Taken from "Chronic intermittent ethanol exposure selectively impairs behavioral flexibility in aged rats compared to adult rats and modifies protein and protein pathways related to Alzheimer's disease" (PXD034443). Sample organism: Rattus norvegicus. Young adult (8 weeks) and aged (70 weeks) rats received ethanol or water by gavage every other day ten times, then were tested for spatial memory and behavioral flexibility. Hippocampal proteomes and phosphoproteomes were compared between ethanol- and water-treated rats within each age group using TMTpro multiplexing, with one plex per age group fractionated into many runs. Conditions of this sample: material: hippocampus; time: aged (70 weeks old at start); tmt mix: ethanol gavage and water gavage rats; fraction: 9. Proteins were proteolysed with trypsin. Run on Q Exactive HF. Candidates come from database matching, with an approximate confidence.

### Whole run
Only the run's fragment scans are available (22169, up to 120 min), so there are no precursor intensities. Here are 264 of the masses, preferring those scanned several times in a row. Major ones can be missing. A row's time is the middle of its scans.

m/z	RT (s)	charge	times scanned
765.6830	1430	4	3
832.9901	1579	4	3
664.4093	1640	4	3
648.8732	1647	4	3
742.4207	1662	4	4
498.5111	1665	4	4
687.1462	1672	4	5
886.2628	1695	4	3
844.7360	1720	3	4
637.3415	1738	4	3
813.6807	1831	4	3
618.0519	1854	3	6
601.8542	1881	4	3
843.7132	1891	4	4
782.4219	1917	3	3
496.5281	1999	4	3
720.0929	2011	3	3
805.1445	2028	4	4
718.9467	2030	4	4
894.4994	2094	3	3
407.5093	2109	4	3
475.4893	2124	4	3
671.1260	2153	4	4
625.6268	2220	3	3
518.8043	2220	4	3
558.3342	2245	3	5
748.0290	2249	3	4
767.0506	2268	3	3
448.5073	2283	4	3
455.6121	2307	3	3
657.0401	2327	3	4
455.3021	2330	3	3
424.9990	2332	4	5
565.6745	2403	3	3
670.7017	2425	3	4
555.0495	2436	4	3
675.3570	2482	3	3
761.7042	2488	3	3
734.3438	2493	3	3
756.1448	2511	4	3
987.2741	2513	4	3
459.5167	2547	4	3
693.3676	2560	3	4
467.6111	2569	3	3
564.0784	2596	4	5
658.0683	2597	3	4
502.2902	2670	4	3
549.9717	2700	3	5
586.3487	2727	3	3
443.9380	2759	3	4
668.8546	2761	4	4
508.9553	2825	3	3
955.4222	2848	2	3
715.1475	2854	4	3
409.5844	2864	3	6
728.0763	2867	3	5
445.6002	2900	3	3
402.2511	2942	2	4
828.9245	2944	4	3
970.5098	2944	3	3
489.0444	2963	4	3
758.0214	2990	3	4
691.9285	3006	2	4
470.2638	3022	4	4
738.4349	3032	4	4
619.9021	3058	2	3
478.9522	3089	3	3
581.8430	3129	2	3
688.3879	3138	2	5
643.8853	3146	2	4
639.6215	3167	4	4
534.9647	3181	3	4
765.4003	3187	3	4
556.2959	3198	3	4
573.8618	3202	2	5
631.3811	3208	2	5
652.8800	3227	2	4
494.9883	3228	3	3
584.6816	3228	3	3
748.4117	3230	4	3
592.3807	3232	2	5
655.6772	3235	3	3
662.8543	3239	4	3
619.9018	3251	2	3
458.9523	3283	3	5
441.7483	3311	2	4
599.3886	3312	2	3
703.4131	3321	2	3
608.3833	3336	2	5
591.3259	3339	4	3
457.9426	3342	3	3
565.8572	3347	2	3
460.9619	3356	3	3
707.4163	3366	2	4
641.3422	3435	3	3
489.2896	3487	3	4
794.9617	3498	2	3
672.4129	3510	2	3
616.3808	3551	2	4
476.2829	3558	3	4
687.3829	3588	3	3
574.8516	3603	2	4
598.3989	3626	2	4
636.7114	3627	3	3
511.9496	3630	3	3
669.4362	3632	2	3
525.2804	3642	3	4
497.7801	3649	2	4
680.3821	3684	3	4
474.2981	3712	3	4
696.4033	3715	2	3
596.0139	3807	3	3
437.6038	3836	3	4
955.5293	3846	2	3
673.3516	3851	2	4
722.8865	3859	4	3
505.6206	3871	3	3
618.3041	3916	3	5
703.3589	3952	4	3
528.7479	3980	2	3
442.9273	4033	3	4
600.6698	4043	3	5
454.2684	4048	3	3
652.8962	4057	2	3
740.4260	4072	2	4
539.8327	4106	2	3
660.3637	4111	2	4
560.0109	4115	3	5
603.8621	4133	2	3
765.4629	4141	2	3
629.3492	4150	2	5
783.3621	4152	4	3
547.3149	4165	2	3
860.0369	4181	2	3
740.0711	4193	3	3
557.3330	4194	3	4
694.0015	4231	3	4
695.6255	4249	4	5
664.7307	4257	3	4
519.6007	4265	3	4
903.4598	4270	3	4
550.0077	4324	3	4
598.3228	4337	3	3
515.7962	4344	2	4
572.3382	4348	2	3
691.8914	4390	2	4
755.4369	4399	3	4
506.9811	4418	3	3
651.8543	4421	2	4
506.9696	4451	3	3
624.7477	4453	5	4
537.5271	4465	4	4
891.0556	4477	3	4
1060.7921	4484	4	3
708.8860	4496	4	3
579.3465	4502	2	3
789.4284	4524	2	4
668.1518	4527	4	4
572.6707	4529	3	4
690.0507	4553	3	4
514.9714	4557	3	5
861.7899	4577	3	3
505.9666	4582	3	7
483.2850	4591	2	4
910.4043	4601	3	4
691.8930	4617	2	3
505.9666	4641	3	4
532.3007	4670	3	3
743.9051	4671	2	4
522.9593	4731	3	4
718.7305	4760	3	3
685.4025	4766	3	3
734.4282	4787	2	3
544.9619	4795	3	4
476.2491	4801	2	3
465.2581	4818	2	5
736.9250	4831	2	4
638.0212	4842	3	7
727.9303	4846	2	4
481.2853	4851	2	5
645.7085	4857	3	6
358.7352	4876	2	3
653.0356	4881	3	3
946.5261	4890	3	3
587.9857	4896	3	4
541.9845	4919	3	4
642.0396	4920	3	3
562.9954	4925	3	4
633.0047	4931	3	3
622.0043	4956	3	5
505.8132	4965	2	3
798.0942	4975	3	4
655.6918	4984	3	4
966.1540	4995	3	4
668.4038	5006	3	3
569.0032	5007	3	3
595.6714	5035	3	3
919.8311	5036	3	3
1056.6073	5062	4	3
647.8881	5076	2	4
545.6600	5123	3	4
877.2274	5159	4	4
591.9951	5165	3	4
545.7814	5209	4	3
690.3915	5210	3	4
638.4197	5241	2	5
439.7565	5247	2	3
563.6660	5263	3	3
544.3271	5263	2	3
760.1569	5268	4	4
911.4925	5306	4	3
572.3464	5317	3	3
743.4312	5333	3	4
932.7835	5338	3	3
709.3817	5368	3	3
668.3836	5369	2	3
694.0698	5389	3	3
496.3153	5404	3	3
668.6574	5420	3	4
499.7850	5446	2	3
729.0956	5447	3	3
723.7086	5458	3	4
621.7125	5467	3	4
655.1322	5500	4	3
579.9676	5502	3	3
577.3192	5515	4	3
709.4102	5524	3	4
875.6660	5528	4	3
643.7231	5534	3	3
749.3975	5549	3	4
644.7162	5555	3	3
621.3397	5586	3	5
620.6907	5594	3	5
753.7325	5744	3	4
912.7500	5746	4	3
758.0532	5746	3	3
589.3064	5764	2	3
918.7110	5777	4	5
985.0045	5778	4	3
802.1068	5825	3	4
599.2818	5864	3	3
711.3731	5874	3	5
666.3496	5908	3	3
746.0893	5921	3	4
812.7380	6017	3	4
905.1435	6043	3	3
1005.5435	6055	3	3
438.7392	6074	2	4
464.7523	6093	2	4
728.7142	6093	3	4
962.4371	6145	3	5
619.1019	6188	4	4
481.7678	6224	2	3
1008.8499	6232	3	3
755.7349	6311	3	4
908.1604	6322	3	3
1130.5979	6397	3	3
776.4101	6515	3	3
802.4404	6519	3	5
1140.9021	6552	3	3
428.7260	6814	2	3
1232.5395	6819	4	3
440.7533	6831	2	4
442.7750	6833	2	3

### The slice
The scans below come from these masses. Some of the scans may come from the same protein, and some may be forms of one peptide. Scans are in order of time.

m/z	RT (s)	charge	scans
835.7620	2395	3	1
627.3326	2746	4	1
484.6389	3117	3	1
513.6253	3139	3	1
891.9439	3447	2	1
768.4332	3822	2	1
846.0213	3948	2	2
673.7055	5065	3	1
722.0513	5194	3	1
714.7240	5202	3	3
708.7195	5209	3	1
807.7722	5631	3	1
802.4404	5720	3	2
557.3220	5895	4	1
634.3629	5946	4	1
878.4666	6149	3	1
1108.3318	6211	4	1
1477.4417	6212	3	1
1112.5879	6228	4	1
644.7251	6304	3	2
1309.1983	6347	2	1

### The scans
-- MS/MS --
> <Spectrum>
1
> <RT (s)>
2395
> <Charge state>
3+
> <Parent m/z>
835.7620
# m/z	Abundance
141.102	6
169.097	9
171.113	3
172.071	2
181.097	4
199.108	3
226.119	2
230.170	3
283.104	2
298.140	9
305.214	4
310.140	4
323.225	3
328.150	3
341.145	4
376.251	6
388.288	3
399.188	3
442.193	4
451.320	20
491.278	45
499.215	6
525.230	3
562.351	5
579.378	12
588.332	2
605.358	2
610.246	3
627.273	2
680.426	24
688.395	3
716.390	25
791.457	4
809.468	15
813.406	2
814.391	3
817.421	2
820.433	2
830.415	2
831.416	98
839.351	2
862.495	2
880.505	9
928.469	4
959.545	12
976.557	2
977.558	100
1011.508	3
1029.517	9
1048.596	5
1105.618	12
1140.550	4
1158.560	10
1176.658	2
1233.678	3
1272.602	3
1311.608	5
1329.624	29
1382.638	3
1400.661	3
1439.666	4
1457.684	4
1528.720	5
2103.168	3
Ions assigned:
451.320 y1 +K[TMTpro]
579.378 y2 +Q
680.426 y3 +T
809.468 y4 +E
880.505 y5 +A
977.558 y6 +P
1048.596 y7 +A
1105.618 y8 +G
1176.658 y9 +A
1233.678 y10 +G
376.251 b1 +[TMTpro]-A
491.278 b2 +D
588.332 b3 +P
716.390 b4 +Q
831.416 b5 +D
928.469 b6 +P
1029.517 b7 +T
1158.560 b8 +E
1272.602 b9 +N
1329.624 b10 +G
1400.661 b11 +A
1457.684 b12 +G
1528.720 b13 +A
562.351 y2-17
791.457 y4-18
862.495 y5-18
959.545 y6-18
813.406 b5-18
814.391 b5-17
1011.508 b7-18
1140.550 b8-18
1311.608 b10-18
1439.666 b12-18
688.395 a4
141.102 internal AP-28
169.097 internal AP
171.113 internal PT-28
172.071 internal NG
181.097 internal PT-18
199.108 internal PT
226.119 internal PQ
298.140 internal PAE
310.140 internal PTE-18
328.150 internal PTE
341.145 internal DPQ
399.188 internal PAET
442.193 internal QDPT
499.215 internal PTENG
305.214 tag ion
Sequence: [TMTpro]-ADPQDPTENGAGAPAETQK[TMTpro]
Posterior probability: 99%
Protein: Fatty acid 2-hydroxylase (Fa2h, Q2LAM0)

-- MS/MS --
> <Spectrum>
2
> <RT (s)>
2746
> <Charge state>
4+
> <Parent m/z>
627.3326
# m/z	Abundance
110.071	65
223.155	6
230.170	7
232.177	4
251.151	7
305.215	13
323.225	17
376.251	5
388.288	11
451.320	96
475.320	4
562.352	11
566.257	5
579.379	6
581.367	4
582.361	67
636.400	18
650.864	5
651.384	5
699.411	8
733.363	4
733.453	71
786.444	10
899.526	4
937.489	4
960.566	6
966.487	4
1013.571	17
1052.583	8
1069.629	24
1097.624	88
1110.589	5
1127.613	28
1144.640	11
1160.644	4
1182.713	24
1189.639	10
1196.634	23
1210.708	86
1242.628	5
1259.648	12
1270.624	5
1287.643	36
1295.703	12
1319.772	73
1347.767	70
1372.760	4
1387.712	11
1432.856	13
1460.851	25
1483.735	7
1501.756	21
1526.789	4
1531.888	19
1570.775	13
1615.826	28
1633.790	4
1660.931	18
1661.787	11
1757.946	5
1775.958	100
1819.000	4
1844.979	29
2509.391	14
Ions assigned:
451.320 y1 +K[TMTpro]
579.379 y2 +Q
636.400 y3 +G
733.453 y4 +P
376.251 b1 +[TMTpro]-A
475.320 b2 +V
562.352 b3 +S
699.411 b4 +H
786.444 b5 +S
899.526 b6 +L
1013.571 b7 +N
1127.613 b8 +N
1287.643 b9 +C[Carbamidomethyl]
1110.589 b8-17
1270.624 b9-17
1483.735 b11-17
1259.648 a9
110.071 imm(H)
305.215 tag ion
Sequence: [TMTpro]-AVSHSLNNC[Carbamidomethyl]VNC[Carbamidomethyl]LPGQK[TMTpro]
Posterior probability: 99%
Protein: Talin 2 (Tln2, D3ZA84)

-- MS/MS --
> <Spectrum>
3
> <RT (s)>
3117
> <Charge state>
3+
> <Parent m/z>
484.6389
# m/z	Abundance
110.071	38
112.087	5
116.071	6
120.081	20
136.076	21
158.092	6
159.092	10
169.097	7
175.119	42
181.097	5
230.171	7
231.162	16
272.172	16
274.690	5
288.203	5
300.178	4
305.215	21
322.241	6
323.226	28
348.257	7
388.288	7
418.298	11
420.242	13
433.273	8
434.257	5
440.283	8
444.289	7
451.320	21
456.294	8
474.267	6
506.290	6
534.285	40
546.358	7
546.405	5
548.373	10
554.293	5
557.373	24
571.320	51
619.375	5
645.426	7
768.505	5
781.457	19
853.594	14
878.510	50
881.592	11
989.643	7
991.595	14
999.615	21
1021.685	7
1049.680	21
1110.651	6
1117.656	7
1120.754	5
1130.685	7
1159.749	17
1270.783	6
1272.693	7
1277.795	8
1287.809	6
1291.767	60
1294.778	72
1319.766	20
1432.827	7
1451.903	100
Ions assigned:
175.119 y1 +R
474.267 y4 +AVE
571.320 y5 +P
781.457 y7 +PL
878.510 y8 +P
991.595 y9 +L
231.162 b1^2+ +[TMTpro]-R
768.505 b4 +LPP
881.592 b5 +L
1049.680 b7 +PA
1277.795 b9 +VE
158.092 y1-17
554.293 y5-17
557.373 b2-17
546.405 a2
853.594 a5
1021.685 a7
1451.903 precursor
112.087 imm(R-17)
305.215 tag ion
Sequence: [TMTpro]-RLPPLPAVER
Posterior probability: 99%
Protein: Double-stranded RNA-binding protein Staufen homolog 1 (Stau1, Q66HP4)

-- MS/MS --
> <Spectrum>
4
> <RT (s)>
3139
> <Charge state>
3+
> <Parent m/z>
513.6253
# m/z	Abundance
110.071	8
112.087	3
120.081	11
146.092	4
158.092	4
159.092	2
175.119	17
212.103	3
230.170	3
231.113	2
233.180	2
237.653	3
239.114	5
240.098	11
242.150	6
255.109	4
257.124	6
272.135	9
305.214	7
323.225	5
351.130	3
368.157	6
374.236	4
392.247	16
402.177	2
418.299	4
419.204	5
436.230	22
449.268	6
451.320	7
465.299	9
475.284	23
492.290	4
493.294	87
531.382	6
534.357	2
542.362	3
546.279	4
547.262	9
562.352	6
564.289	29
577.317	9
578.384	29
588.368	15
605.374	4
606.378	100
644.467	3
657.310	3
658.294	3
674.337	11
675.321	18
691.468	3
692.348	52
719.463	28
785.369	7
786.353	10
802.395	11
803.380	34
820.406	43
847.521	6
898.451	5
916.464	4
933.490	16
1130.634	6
Ions assigned:
175.119 y1 +R
436.230 y3 +FN
564.289 y4 +Q
692.348 y5 +Q
820.406 y6 +Q
933.490 y7 +L
392.247 b1 +[TMTpro]-S
493.294 b2 +T
606.378 b3 +I
719.463 b4 +L
847.521 b5 +Q
158.092 y1-17
272.135 y2-17
419.204 y3-17
546.279 y4-18
547.262 y4-17
675.321 y5-17
803.380 y6-17
916.464 y7-17
475.284 b2-18
588.368 b3-18
465.299 a2
578.384 a3
691.468 a4
242.150 internal LQ
257.124 internal QQ
112.087 imm(R-17)
120.081 imm(F)
305.214 tag ion
Sequence: [TMTpro]-STILQQQFNR
Posterior probability: 99%
Protein: Talin 2 (Tln2, D3ZA84)

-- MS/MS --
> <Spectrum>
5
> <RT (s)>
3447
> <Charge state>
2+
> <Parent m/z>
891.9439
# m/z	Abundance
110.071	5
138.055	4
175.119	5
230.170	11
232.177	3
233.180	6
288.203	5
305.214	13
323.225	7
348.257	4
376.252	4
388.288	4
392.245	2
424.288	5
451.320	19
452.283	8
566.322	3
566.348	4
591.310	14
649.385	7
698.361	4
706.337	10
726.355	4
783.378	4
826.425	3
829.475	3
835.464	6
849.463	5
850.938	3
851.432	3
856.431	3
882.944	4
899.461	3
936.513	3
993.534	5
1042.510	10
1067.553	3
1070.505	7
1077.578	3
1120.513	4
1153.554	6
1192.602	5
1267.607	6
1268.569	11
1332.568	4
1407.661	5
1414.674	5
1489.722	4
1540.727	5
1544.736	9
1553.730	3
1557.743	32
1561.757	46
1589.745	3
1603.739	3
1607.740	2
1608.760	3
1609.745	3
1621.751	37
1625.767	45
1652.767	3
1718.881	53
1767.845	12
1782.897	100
Ions assigned:
451.320 y1 +K[TMTpro]
566.348 y2 +D
899.461 y4 +WM[Oxidation]
452.283 b1 +[TMTpro]-F
566.322 b2 +N
726.355 b3 +C[Carbamidomethyl]
783.378 b4 +G
1070.505 b6 +TW
1332.568 b8 +M[Oxidation]D
649.385 y3-64
835.464 y4-64
936.513 y5-64
993.534 y6-64
1267.607 y8-64
1268.569 b8-64
424.288 a1
698.361 a3
1042.510 a6
882.944 precursor-18^2+
305.214 tag ion
Sequence: [TMTpro]-FNC[Carbamidomethyl]GTWM[Oxidation]DK[TMTpro]
Posterior probability: 90%
Protein: Glycogen debranching enzyme (Agl, A6HVA9)

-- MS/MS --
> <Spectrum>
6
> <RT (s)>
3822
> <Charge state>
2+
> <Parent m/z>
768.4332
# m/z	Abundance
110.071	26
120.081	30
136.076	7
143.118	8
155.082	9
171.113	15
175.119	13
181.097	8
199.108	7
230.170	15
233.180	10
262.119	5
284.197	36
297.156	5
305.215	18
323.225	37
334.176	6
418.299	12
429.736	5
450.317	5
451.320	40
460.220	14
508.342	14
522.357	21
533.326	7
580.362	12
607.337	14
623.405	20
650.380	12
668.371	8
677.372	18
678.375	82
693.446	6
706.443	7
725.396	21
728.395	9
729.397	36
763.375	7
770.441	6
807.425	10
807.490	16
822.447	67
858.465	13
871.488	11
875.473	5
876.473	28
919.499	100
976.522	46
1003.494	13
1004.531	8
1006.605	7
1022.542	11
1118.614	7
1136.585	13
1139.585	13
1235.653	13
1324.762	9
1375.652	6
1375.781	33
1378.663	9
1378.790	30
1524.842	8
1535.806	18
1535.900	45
Ions assigned:
451.320 y1 +K[TMTpro]
508.342 y2 +G
668.371 y3 +C[Carbamidomethyl]
725.396 y4 +G
822.447 y5 +P
919.499 y6 +P
976.522 y7 +G
1139.585 y8 +Y
171.113 b2 +GI
284.197 b3 +L
1235.653 y9-17
143.118 a2
334.176 internal LYG
136.076 imm(Y)
305.215 tag ion
Sequence: GILLYGPPGC[Carbamidomethyl]GK[TMTpro]
Posterior probability: 99%
Protein: Vesicle-fusing ATPase (Nsf, Q9QUL6)

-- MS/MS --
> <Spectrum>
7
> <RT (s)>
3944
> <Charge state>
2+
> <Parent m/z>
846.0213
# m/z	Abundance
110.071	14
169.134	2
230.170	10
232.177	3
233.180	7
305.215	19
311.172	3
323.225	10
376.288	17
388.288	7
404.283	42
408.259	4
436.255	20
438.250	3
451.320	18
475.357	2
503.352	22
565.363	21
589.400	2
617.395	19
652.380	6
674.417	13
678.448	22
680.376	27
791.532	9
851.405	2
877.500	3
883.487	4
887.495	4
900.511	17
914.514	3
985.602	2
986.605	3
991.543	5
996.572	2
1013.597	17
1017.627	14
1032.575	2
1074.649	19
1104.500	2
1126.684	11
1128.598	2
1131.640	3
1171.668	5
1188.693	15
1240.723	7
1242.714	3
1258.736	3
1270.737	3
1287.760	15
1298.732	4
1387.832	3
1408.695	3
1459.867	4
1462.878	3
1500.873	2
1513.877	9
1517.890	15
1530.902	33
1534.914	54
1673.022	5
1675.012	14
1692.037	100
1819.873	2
Ions assigned:
451.320 y1 +K[TMTpro]
565.363 y2 +N
678.448 y3 +L
791.532 y4 +I
1017.627 y6 +PE
1074.649 y7 +G
1188.693 y8 +N
1287.760 y9 +V
404.283 b1 +[TMTpro]-V
503.352 b2 +V
617.395 b3 +N
674.417 b4 +G
900.511 b6 +PE
1013.597 b7 +I
1126.684 b8 +L
1240.723 b9 +N
1171.668 y8-17
1270.737 y9-17
883.487 b6-17
996.572 b7-17
376.288 a1
475.357 a2
589.400 a3
985.602 a7
305.215 tag ion
Sequence: [TMTpro]-VVNGPEILNK[TMTpro]
Posterior probability: 99%
Protein: Vesicle-fusing ATPase (Nsf, Q9QUL6)

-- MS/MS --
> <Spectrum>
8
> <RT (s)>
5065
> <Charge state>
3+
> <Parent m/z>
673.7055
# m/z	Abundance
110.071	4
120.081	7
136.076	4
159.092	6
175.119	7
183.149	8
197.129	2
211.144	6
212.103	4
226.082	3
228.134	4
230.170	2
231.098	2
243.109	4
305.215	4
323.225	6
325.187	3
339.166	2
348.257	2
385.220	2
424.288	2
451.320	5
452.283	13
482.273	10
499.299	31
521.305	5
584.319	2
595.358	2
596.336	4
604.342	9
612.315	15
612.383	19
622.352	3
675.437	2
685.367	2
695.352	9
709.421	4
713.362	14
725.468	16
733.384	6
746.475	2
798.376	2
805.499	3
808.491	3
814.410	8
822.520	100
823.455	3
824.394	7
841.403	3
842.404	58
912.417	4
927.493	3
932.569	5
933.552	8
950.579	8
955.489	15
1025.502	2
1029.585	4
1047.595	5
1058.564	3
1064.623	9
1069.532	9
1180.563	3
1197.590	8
Ions assigned:
175.119 y1 +R
499.299 y4 +PNI
612.383 y5 +L
725.468 y6 +I
822.520 y7 +P
950.579 y8 +Q
1064.623 y9 +N
452.283 b1 +[TMTpro]-F
612.315 b2 +C[Carbamidomethyl]
713.362 b3 +T
842.404 b4 +E
955.489 b5 +L
1069.532 b6 +N
1197.590 b7 +Q
385.220 y3-17
482.273 y4-17
595.358 y5-17
805.499 y7-17
933.552 y8-17
1047.595 y9-17
695.352 b3-18
824.394 b4-18
1180.563 b7-17
424.288 a1
584.319 a2
685.367 a3
814.410 a4
927.493 a5
183.149 internal PI-28
211.144 internal PI
212.103 internal PN
228.134 internal LN
231.098 internal TE
243.109 internal NQ
325.187 internal LPN
120.081 imm(F)
305.215 tag ion
Sequence: [TMTpro]-FC[Carbamidomethyl]TELNQPILPNIR
Posterior probability: 99%
Protein: Endonuclease/exonuclease/phosphatase family domain-containing protein 1 (Eepd1, Q5XI74)

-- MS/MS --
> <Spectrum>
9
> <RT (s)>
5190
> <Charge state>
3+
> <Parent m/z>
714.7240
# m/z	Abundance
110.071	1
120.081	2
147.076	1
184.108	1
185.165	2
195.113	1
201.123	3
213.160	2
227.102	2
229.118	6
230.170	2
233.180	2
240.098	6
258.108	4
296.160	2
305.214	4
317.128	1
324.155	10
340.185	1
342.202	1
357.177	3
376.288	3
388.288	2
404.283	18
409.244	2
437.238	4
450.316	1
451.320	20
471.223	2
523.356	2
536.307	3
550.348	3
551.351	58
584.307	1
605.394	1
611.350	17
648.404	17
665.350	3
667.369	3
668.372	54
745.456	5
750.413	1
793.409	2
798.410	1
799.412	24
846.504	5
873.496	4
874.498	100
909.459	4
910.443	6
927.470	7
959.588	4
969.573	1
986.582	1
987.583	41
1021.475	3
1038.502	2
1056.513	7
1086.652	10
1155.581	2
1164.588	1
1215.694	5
Ions assigned:
451.320 y1 +K[TMTpro]
611.350 y2 +C[Carbamidomethyl]
668.372 y3 +G
799.412 y4 +M
927.470 y5 +Q
1056.513 y6 +E
1155.581 y7 +V
404.283 b1 +[TMTpro]-V
551.351 b2 +F
648.404 b3 +P
745.456 b4 +P
874.498 b5 +E
987.583 b6 +I
1086.652 b7 +V
1215.694 b8 +E
910.443 y5-17
1038.502 y6-18
969.573 b6-18
376.288 a1
523.356 a2
846.504 a5
959.588 a6
185.165 internal IV-28
195.113 internal PP
201.123 internal VE-28
213.160 internal IV
227.102 internal PE
229.118 internal VE
240.098 internal EQ-18
258.108 internal EQ
317.128 internal QMG
324.155 internal PPE
340.185 internal PEI
342.202 internal EIV
357.177 internal VEQ
437.238 internal PPEI
471.223 internal FPPE
536.307 internal PPEIV
665.350 internal PPEIVE
120.081 imm(F)
305.214 tag ion
Sequence: [TMTpro]-VFPPEIVEQMGC[Carbamidomethyl]K[TMTpro]
Posterior probability: 99%
Protein: Vesicle-fusing ATPase (Nsf, Q9QUL6)

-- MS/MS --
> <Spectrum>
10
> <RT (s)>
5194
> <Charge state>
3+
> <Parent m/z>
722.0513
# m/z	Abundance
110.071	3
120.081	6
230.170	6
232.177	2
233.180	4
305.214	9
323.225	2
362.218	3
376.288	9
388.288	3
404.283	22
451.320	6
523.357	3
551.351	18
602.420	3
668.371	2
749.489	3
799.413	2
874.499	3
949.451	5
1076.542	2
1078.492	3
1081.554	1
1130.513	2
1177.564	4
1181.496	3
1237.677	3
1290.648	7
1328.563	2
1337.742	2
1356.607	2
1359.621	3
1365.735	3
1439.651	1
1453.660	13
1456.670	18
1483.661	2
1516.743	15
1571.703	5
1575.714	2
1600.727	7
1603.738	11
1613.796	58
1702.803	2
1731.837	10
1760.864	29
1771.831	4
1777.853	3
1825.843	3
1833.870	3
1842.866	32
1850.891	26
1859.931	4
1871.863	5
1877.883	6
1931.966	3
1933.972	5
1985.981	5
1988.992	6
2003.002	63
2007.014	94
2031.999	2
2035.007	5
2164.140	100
Against scan 9, the neutral mass is about 21.98 Da heavier. The peaks in common include that scan's b1, b2, b5, y1, y3 and y4. Shifted by that mass: that scan's b8 to 1237.677, y6 to 1078.492, y7 to 1177.564.
Ions assigned:
451.320 y1 +K[TMTpro]
668.371 y3 +GC[Carbamidomethyl]
799.413 y4 +M
1078.492 y6 +E[Cation:Na]Q
1177.564 y7 +V
1290.648 y8 +I
1516.743 y10 +PE
1613.796 y11 +P
1760.864 y12 +F
404.283 b1 +[TMTpro]-V
551.351 b2 +F
874.499 b5 +PPE
1237.677 b8 +IVE[Cation:Na]
1365.735 b9 +Q
376.288 a1
523.357 a2
1337.742 a9
2164.140 precursor
120.081 imm(F)
305.214 tag ion
Sequence: [TMTpro]-VFPPEIVEQMGC[Carbamidomethyl]K[TMTpro] + a sodium ion in place of a proton (+21.982 Da) (site open)
Posterior probability: 90%
Protein: Vesicle-fusing ATPase (Nsf, Q9QUL6)

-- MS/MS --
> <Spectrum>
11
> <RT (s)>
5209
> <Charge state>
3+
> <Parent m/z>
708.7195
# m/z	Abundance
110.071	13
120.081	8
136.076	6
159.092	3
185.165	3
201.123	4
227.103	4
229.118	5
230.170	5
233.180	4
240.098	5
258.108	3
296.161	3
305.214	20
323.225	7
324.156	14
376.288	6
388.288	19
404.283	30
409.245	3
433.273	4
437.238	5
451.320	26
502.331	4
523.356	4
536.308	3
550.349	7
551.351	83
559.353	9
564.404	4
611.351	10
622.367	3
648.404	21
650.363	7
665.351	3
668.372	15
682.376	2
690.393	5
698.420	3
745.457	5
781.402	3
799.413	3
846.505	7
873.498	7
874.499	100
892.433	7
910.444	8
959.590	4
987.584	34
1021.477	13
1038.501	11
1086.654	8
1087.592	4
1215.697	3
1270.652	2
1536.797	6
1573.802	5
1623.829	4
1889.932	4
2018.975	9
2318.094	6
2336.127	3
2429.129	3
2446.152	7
Relative to scan 9, the neutral mass is about 18.01 Da lighter. The peaks in common include scan 9's b4, b5, b6, b7, y1, y2, y3 and y4. Shifted by that mass: that scan's y6 to 1038.501.
Ions assigned:
451.320 y1 +K[TMTpro]
611.351 y2 +C[Carbamidomethyl]
668.372 y3 +G
799.413 y4 +M
1038.501 y6 +E[Dehydrated]Q
1573.802 y11
404.283 b1 +[TMTpro]-V
551.351 b2 +F
648.404 b3 +P
745.457 b4 +P
874.499 b5 +E
987.584 b6 +I
1086.654 b7 +V
650.363 y3-18
781.402 y4-18
910.444 y5-17
1021.477 y6-17
376.288 a1
523.356 a2
846.505 a5
959.590 a6
227.103 internal PE
240.098 internal E[Dehydrated]Q
324.156 internal PPE
437.238 internal PPEI
536.308 internal PPEIV
120.081 imm(F)
305.214 tag ion
Sequence: [TMTpro]-VFPPEIVE[Dehydrated]QMGC[Carbamidomethyl]K[TMTpro]
Posterior probability: 70%
Protein: Vesicle-fusing ATPase (Nsf, Q9QUL6), if the peptide is right

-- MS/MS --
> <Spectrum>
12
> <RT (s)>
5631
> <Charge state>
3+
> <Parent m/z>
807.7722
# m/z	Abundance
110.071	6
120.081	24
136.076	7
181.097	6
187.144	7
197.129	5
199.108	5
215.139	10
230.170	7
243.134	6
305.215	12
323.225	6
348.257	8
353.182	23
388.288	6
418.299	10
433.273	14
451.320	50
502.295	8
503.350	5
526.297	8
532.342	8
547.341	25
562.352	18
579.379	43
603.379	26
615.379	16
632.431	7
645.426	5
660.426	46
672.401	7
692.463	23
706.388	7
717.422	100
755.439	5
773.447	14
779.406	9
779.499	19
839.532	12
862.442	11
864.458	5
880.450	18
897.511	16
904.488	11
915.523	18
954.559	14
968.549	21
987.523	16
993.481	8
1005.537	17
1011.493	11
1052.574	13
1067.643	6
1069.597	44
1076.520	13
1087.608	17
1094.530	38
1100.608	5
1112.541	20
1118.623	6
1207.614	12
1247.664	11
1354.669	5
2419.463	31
Ions assigned:
451.320 y1 +K[TMTpro]
579.379 y2 +Q
692.463 y3 +L
839.532 y4 +F
954.559 y5 +D
1067.643 y6 +I
433.273 b1 +[TMTpro]-Q
706.388 b3 +C[Carbamidomethyl]I
864.458 b5 +GT
1011.493 b6 +M[Oxidation]
1112.541 b7 +T
1354.669 b9 +IE
562.352 y2-17
993.481 b6-18
1094.530 b7-18
1207.614 b8-18
120.081 imm(F)
305.215 tag ion
Sequence: [TMTpro]-QC[Carbamidomethyl]IGTM[Oxidation]TIEIDFLQK[TMTpro]
Posterior probability: 99%
Protein: Vesicle-fusing ATPase (Nsf, Q9QUL6)

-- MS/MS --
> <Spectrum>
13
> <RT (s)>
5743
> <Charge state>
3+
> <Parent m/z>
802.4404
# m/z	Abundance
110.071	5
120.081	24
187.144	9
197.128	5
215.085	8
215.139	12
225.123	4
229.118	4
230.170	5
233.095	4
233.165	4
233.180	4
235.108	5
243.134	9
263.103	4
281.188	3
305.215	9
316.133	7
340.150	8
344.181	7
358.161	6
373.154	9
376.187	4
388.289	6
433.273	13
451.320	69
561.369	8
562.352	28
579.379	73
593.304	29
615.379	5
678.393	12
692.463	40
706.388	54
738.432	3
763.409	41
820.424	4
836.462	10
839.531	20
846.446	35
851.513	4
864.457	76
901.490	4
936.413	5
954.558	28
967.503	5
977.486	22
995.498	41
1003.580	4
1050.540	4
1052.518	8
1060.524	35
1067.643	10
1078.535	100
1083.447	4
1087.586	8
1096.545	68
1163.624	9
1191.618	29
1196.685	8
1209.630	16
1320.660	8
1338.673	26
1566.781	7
Compared with scan 12, the neutral mass is about 16.00 Da lighter. Recurring here: scan 12's b3, b5, y1, y2, y3, y4, y5 and y6. Shifted by that mass: scan 12's b6 to 995.498, b7 to 1096.545, b9 to 1338.673.
Ions assigned:
451.320 y1 +K[TMTpro]
579.379 y2 +Q
692.463 y3 +L
839.531 y4 +F
954.558 y5 +D
1067.643 y6 +I
1196.685 y7 +E
433.273 b1 +[TMTpro]-Q
593.304 b2 +C[Carbamidomethyl]
706.388 b3 +I
763.409 b4 +G
864.457 b5 +T
995.498 b6 +M
1096.545 b7 +T
1209.630 b8 +I
1338.673 b9 +E
1566.781 b11 +ID
561.369 y2-18
562.352 y2-17
846.446 b5-18
977.486 b6-18
1078.535 b7-18
1191.618 b8-18
1320.660 b9-18
678.393 a3
836.462 a5
967.503 a6
187.144 internal TI-28
197.128 internal TI-18
215.085 internal TM-18
215.139 internal TI
225.123 internal IE-18
229.118 internal ID
233.095 internal TM
235.108 internal DF-28
243.134 internal IE
263.103 internal DF
340.150 internal EID-18
344.181 internal TIE
358.161 internal EID
376.187 internal IDF
120.081 imm(F)
305.215 tag ion
Sequence: [TMTpro]-QC[Carbamidomethyl]IGTMTIEIDFLQK[TMTpro]
Posterior probability: 99%
Protein: Vesicle-fusing ATPase (Nsf, Q9QUL6)

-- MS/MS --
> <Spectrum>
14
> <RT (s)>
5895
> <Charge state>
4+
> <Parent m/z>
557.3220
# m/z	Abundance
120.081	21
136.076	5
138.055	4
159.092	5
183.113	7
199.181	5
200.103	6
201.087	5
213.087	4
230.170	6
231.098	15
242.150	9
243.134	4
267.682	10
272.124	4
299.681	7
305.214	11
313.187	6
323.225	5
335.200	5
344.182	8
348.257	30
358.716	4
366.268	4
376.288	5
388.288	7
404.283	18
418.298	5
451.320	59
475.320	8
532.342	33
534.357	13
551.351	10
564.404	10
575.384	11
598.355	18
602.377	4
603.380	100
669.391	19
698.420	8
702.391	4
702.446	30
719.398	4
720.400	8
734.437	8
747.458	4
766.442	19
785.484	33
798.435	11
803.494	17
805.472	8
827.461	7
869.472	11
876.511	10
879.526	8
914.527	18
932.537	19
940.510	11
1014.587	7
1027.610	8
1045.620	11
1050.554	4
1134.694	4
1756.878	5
Ions assigned:
451.320 y1 +K[TMTpro]
598.355 y2 +M[Oxidation]
299.681 y2^2+
669.391 y3 +A
335.200 y3^2+
798.435 y4 +E
869.472 y5 +A
940.510 y6 +A
404.283 b1 +[TMTpro]-V
475.320 b2 +A
532.342 b3 +G
603.380 b4 +A
702.446 b5 +V
803.494 b6 +T
932.537 b7 +E
1045.620 b8 +L
534.357 y2-64
267.682 y2-64^2+
734.437 y4-64
805.472 y5-64
876.511 y6-64
1050.554 y7-18
785.484 b6-18
914.527 b7-18
1027.610 b8-18
376.288 a1
575.384 a4
200.103 internal QA
201.087 internal AE
213.087 internal TE-18
231.098 internal TE
242.150 internal IQ
243.134 internal EL
272.124 internal AAE
313.187 internal IQA
344.182 internal TEL
305.214 tag ion
Sequence: [TMTpro]-VAGAVTELIQAAEAM[Oxidation]K[TMTpro]
Posterior probability: 99%
Protein: Talin 2 (Tln2, D3ZA84)

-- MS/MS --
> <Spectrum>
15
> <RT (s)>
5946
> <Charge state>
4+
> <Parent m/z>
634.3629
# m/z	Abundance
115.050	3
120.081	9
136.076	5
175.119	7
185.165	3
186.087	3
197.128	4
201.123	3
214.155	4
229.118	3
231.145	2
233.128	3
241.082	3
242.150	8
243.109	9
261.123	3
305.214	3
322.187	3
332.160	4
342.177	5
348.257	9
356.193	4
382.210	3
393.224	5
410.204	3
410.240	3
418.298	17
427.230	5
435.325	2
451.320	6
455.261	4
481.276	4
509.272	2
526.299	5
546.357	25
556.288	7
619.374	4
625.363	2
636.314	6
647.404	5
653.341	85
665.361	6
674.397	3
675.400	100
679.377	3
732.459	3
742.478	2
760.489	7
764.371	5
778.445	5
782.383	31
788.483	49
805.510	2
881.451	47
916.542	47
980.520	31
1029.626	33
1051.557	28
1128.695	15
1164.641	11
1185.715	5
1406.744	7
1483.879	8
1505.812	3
Ions assigned:
175.119 y1 +R
322.187 y2 +F
393.224 y3 +A
556.288 y4 +Y
653.341 y5 +P
782.383 y6 +E
881.451 y7 +V
980.520 y8 +V
1051.557 y9 +A
1164.641 y10 +L
1406.744 y13 +GGQ
1505.812 y14 +V
418.298 b1 +[TMTpro]-L
546.357 b2 +Q
675.400 b3 +E
788.483 b4 +I
916.542 b5 +Q
1029.626 b6 +L
1128.695 b7 +V
1185.715 b8 +G
1483.879 b11 +GQL
636.314 y5-17
764.371 y6-18
647.404 a3
760.489 a4
115.050 internal GG
186.087 internal GQ
201.123 internal VE-28
214.155 internal IQ-28
229.118 internal VE
233.128 internal PY-28
242.150 internal IQ
243.109 internal GGQ
261.123 internal PY
332.160 internal PYA
342.177 internal VGGQ
356.193 internal GGQL
120.081 imm(F)
136.076 imm(Y)
305.214 tag ion
Sequence: [TMTpro]-LQEIQLVGGQLAVVEPYAFR
Posterior probability: 99%
Protein: Leucine rich repeat neuronal 6A, isoform CRA_a (Lingo1, A6J4R0)

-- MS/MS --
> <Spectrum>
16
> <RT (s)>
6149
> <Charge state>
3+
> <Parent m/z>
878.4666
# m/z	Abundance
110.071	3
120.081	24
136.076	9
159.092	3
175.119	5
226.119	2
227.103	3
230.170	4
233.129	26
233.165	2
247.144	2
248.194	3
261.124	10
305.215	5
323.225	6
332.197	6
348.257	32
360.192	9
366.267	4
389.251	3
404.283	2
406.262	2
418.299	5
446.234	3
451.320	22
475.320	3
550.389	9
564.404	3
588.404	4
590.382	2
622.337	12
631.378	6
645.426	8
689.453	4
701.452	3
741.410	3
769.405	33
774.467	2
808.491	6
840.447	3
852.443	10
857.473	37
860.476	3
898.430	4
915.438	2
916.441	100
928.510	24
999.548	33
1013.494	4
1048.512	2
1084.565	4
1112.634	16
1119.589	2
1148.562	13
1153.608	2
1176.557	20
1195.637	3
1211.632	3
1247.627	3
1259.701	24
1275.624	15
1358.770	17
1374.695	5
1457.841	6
Ions assigned:
175.119 y1 +R
389.251 y3 +TL
631.378 y5 +LE
857.473 y7 +PE
928.510 y8 +A
999.548 y9 +A
1112.634 y10 +I
1259.701 y11 +F
1358.770 y12 +V
1457.841 y13 +V
406.262 b1 +[TMTpro]-T
622.337 b3 +SE
769.405 b4 +F
916.441 b5 +M[Oxidation]
1013.494 b6 +P
1176.557 b7 +Y
1275.624 b8 +V
1374.695 b9 +V
840.447 y7-17
852.443 b5-64
898.430 b5-18
1211.632 b8-64
741.410 a4
1148.562 a7
1247.627 a8
227.103 internal PE
233.129 internal PY-28
247.144 internal VF
261.124 internal PY
332.197 internal FIA
360.192 internal PYV
120.081 imm(F)
136.076 imm(Y)
305.215 tag ion
Sequence: [TMTpro]-TSEFM[Oxidation]PYVVFIAAPELETLR
Posterior probability: 99%
Protein: Protein associated with LIN7 2, MAGUK p55 family member (Pals2, B5DFE0)

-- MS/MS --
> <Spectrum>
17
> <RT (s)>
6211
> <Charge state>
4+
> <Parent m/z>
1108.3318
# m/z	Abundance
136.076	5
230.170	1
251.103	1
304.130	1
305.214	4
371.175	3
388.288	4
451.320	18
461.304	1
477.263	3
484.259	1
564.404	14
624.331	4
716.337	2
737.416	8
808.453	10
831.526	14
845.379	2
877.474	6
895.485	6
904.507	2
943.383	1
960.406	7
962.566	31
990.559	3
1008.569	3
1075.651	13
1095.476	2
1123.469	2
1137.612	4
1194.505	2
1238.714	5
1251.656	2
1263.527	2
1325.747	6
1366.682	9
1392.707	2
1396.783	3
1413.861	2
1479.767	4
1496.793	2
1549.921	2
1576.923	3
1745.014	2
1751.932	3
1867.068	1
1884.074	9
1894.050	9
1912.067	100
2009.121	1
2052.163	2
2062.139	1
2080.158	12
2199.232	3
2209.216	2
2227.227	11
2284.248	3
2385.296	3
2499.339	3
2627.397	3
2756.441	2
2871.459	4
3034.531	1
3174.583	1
Ions assigned:
451.320 y1 +K[TMTpro]
564.404 y2 +I
831.526 y5 +N[Ammonia-loss]GI
962.566 y6 +M
1075.651 y7 +I
1238.714 y8 +Y
1325.747 y9 +S
1396.783 y10 +A
477.263 b2 +[TMTpro]-GD
624.331 b3 +F
737.416 b4 +L
808.453 b5 +A
895.485 b6 +S
1008.569 b7 +L
1137.612 b8 +E
1251.656 b9 +N
1366.682 b10 +D
1479.767 b11 +I
1912.067 b12 +K[TMTpro]
2009.121 b13 +P
2080.158 b14 +A
2227.227 b15 +F
2284.248 b16 +G
2385.296 b17 +T
2499.339 b18 +N
2627.397 b19 +Q
2756.441 b20 +E
2871.459 b21 +D
3034.531 b22 +Y
877.474 b6-18
990.559 b7-18
1894.050 b12-18
2062.139 b14-18
2209.216 b15-18
3174.583 b24-18
1884.074 a12
2052.163 a14
2199.232 a15
251.103 internal SY
136.076 imm(Y)
305.214 tag ion
Sequence: [TMTpro]-GDFLASLENDIK[TMTpro]PAFGTNQEDYASYIMN[Ammonia-loss]GIIK[TMTpro]
Posterior probability: 70%
Protein: Vesicle-fusing ATPase (Nsf, Q9QUL6), if the peptide is right

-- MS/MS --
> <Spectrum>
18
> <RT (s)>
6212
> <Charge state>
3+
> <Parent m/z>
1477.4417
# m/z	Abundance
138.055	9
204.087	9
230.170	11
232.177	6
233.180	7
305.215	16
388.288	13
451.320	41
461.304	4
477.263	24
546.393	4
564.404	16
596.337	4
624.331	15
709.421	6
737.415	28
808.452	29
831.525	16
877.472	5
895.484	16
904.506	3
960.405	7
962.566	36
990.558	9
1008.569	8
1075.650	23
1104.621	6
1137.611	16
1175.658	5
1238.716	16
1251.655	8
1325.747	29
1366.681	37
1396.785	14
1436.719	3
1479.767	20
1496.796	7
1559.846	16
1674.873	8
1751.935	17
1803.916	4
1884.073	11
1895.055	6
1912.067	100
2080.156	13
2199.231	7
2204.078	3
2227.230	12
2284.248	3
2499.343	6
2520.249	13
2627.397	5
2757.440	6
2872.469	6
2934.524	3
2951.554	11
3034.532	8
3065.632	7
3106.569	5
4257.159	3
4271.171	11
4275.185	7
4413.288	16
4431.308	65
Ions assigned:
451.320 y1 +K[TMTpro]
564.404 y2 +I
831.525 y5 +N[Ammonia-loss]GI
962.566 y6 +M
1075.650 y7 +I
1238.716 y8 +Y
1325.747 y9 +S
1396.785 y10 +A
1559.846 y11 +Y
1674.873 y12 +D
1803.916 y13 +E
2204.078 y17
2951.554 y21
477.263 b2 +[TMTpro]-GD
624.331 b3 +F
737.415 b4 +L
808.452 b5 +A
895.484 b6 +S
1008.569 b7 +L
1137.611 b8 +E
1251.655 b9 +N
1366.681 b10 +D
1479.767 b11 +I
1912.067 b12 +K[TMTpro]
2080.156 b14 +PA
2227.230 b15 +F
2284.248 b16 +G
2499.343 b18 +TN
2627.397 b19 +Q
3034.532 b22 +EDY
546.393 y2-18
2934.524 y21-17
877.472 b6-18
990.558 b7-18
1895.055 b12-17
596.337 a3
709.421 a4
1884.073 a12
2199.231 a15
305.215 tag ion
Sequence: [TMTpro]-GDFLASLENDIK[TMTpro]PAFGTNQEDYASYIMN[Ammonia-loss]GIIK[TMTpro]
Posterior probability: 70%
Protein: Vesicle-fusing ATPase (Nsf, Q9QUL6), if the peptide is right

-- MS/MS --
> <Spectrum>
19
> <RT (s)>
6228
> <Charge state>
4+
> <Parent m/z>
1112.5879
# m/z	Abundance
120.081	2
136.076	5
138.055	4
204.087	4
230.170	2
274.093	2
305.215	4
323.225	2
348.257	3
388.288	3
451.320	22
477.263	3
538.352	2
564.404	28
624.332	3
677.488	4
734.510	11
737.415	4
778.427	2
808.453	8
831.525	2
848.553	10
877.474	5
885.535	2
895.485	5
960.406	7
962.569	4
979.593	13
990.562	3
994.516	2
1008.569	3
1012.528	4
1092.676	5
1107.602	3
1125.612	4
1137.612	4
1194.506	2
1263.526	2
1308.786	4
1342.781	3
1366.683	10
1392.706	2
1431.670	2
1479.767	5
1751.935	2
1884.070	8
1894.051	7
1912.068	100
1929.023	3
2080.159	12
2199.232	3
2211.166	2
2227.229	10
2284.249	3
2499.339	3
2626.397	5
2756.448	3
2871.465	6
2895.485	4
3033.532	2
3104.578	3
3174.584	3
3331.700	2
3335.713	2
Ions assigned:
451.320 y1 +K[TMTpro]
564.404 y2 +I
677.488 y3 +I
734.510 y4 +G
848.553 y5 +N
979.593 y6 +M
1092.676 y7 +I
1342.781 y9 +SY
477.263 b2 +[TMTpro]-GD
624.332 b3 +F
737.415 b4 +L
808.453 b5 +A
895.485 b6 +S
1008.569 b7 +L
1137.612 b8 +E
1366.683 b10 +ND
1479.767 b11 +I
1912.068 b12 +K[TMTpro]
2080.159 b14 +PA
2227.229 b15 +F
2284.249 b16 +G
2499.339 b18 +TN
2756.448 b20 +QE
2871.465 b21 +D
831.525 y5-17
962.569 y6-17
877.474 b6-18
990.562 b7-18
1894.051 b12-18
3174.584 b24-18
1884.070 a12
2199.232 a15
120.081 imm(F)
136.076 imm(Y)
305.215 tag ion
Sequence: [TMTpro]-GDFLASLENDIK[TMTpro]PAFGTNQEDYASYIMNGIIK[TMTpro]
Posterior probability: 99%
Protein: Vesicle-fusing ATPase (Nsf, Q9QUL6)

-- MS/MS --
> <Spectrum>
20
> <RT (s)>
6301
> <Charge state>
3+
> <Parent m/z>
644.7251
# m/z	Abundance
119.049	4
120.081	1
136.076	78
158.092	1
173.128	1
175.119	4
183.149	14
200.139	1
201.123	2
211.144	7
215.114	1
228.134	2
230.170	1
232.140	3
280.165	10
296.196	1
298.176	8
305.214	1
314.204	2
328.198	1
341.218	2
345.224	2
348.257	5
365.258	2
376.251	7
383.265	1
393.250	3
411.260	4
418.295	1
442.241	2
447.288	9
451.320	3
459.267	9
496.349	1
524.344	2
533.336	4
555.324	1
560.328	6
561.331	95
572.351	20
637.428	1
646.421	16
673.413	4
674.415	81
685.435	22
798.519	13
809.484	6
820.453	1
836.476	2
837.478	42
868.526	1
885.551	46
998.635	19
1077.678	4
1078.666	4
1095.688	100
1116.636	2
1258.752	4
Ions assigned:
175.119 y1 +R
232.140 y2 +G
345.224 y3 +L
459.267 y4 +N
572.351 y5 +L
685.435 y6 +L
798.519 y7 +L
885.551 y8 +S
998.635 y9 +L
1095.688 y10 +P
1258.752 y11 +Y
376.251 b1 +[TMTpro]-A
447.288 b2 +A
561.331 b3 +N
674.415 b4 +I
837.478 b5 +Y
158.092 y1-17
215.114 y2-17
328.198 y3-17
442.241 y4-17
555.324 y5-17
868.526 y8-17
1077.678 y10-18
1078.666 y10-17
820.453 b5-17
1116.636 b8-18
348.257 a1
533.336 a3
646.421 a4
809.484 a5
173.128 internal LS-28
183.149 internal PL-28
200.139 internal NI-28
201.123 internal LS
211.144 internal PL
228.134 internal NI
280.165 internal PLS-18
298.176 internal PLS
341.218 internal LLN
411.260 internal PLSL
524.344 internal PLSLL
637.428 internal PLSLLL
136.076 imm(Y)
305.214 tag ion
Sequence: [TMTpro]-AANIYPLSLLLNLGR
Posterior probability: 99%
Protein: Sodium/hydrogen exchanger 6 (Slc9a6, D3ZJ86)

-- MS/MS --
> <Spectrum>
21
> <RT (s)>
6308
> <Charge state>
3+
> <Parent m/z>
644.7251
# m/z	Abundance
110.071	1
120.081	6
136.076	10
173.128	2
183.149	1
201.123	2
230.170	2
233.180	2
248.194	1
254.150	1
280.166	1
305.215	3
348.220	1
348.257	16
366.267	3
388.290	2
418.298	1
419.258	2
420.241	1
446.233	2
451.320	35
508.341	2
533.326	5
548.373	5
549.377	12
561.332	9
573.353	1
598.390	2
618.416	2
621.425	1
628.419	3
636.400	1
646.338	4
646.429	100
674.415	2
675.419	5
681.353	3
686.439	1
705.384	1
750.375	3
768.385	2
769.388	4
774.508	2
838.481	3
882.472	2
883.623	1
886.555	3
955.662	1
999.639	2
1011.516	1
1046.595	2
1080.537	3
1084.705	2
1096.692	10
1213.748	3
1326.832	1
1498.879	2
Ions assigned:
561.332 b3 +[TMTpro]-AAN
674.415 b4 +I
348.257 a1
136.076 imm(Y)
305.215 tag ion
Sequence: [TMTpro]-AANIYPLSLLLNLGR
Posterior probability: 55%
Protein: Sodium/hydrogen exchanger 6 (Slc9a6, D3ZJ86), if the peptide is right

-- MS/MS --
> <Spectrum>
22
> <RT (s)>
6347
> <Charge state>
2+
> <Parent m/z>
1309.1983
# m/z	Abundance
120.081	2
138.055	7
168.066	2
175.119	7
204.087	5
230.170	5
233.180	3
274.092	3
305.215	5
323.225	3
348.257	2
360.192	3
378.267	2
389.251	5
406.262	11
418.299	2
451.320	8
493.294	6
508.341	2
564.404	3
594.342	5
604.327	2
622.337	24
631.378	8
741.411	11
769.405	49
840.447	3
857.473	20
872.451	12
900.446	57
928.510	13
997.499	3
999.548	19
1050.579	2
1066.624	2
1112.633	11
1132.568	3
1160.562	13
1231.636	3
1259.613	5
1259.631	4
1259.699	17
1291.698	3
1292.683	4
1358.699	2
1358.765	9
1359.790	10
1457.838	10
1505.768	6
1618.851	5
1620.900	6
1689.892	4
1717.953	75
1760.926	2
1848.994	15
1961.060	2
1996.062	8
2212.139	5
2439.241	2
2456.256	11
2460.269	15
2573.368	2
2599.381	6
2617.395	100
Relative to scan 16, the neutral mass is about 16.00 Da lighter. The peaks in common include scan 16's y5, y7, y8, y9, y10, y11, y12 and y13. Moved by the same mass: scan 16's b5 to 900.446, b6 to 997.499, b7 to 1160.562, b8 to 1259.631, b9 to 1358.699.
Ions assigned:
175.119 y1 +R
389.251 y3 +TL
631.378 y5 +LE
857.473 y7 +PE
928.510 y8 +A
999.548 y9 +A
1112.633 y10 +I
1259.699 y11 +F
1358.765 y12 +V
1457.838 y13 +V
1620.900 y14 +Y
1717.953 y15 +P
1848.994 y16 +M
1996.062 y17 +F
2212.139 y19 +SE
406.262 b1 +[TMTpro]-T
493.294 b2 +S
622.337 b3 +E
769.405 b4 +F
900.446 b5 +M
997.499 b6 +P
1160.562 b7 +Y
1259.631 b8 +V
1358.699 b9 +V
1505.768 b10 +F
1618.851 b11 +I
1689.892 b12 +A
1760.926 b13 +A
840.447 y7-17
604.327 b3-18
378.267 a1
594.342 a3
741.411 a4
872.451 a5
1132.568 a7
1231.636 a8
2617.395 precursor
360.192 internal PYV
120.081 imm(F)
305.215 tag ion
Sequence: [TMTpro]-TSEFMPYVVFIAAPELETLR
Posterior probability: 99%
Protein: Protein associated with LIN7 2, MAGUK p55 family member (Pals2, B5DFE0)

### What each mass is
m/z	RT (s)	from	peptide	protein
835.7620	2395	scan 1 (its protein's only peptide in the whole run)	[TMTpro]-ADPQDPTENGAGAPAETQK[TMTpro]	Fa2h (rests on one peptide)
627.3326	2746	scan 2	[TMTpro]-AVSHSLNNC[Carbamidomethyl]VNC[Carbamidomethyl]LPGQK[TMTpro]	Tln2
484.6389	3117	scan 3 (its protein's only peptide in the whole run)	[TMTpro]-RLPPLPAVER	Stau1 (rests on one peptide)
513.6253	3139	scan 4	[TMTpro]-STILQQQFNR	Tln2
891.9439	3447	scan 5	[TMTpro]-FNC[Carbamidomethyl]GTWM[Oxidation]DK[TMTpro]	Agl
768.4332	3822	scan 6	GILLYGPPGC[Carbamidomethyl]GK[TMTpro]	Nsf
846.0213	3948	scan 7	[TMTpro]-VVNGPEILNK[TMTpro]	Nsf
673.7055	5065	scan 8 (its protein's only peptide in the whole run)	[TMTpro]-FC[Carbamidomethyl]TELNQPILPNIR	Eepd1 (rests on one peptide)
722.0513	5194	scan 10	[TMTpro]-VFPPEIVEQMGC[Carbamidomethyl]K[TMTpro] with a sodium ion in place of a proton (+21.982 Da); the site is not settled	Nsf
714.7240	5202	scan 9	[TMTpro]-VFPPEIVEQMGC[Carbamidomethyl]K[TMTpro]	Nsf
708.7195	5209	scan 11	[TMTpro]-VFPPEIVE[Dehydrated]QMGC[Carbamidomethyl]K[TMTpro] (uncertain)	Nsf, if the peptide is right
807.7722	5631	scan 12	[TMTpro]-QC[Carbamidomethyl]IGTM[Oxidation]TIEIDFLQK[TMTpro]	Nsf
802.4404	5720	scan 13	[TMTpro]-QC[Carbamidomethyl]IGTMTIEIDFLQK[TMTpro]	Nsf
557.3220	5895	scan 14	[TMTpro]-VAGAVTELIQAAEAM[Oxidation]K[TMTpro]	Tln2
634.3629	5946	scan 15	[TMTpro]-LQEIQLVGGQLAVVEPYAFR	Lingo1
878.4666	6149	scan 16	[TMTpro]-TSEFM[Oxidation]PYVVFIAAPELETLR	Pals2
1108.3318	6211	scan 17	[TMTpro]-GDFLASLENDIK[TMTpro]PAFGTNQEDYASYIMN[Ammonia-loss]GIIK[TMTpro] (uncertain)	Nsf, if the peptide is right
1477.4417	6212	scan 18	[TMTpro]-GDFLASLENDIK[TMTpro]PAFGTNQEDYASYIMN[Ammonia-loss]GIIK[TMTpro] (uncertain)	Nsf, if the peptide is right
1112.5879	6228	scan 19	[TMTpro]-GDFLASLENDIK[TMTpro]PAFGTNQEDYASYIMNGIIK[TMTpro]	Nsf
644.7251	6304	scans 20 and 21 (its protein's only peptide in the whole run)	[TMTpro]-AANIYPLSLLLNLGR	Slc9a6 (rests on one peptide)
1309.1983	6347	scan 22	[TMTpro]-TSEFMPYVVFIAAPELETLR	Pals2

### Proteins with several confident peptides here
- Scans 2, 4 and 14: 3 peptides of Talin 2 (Tln2, D3ZA84). These scans cover residues 434-443, 1195-1211 and 2279-2294 of its 2559 residues.
- Scans 6, 7, 9, 10, 12, 13 and 19: 5 peptides of Vesicle-fusing ATPase (Nsf, Q9QUL6). These scans cover residues 90-104, 239-251, 255-266, 284-293 and 478-509 of its 744 residues. Scans 11, 17 and 18 may belong here too.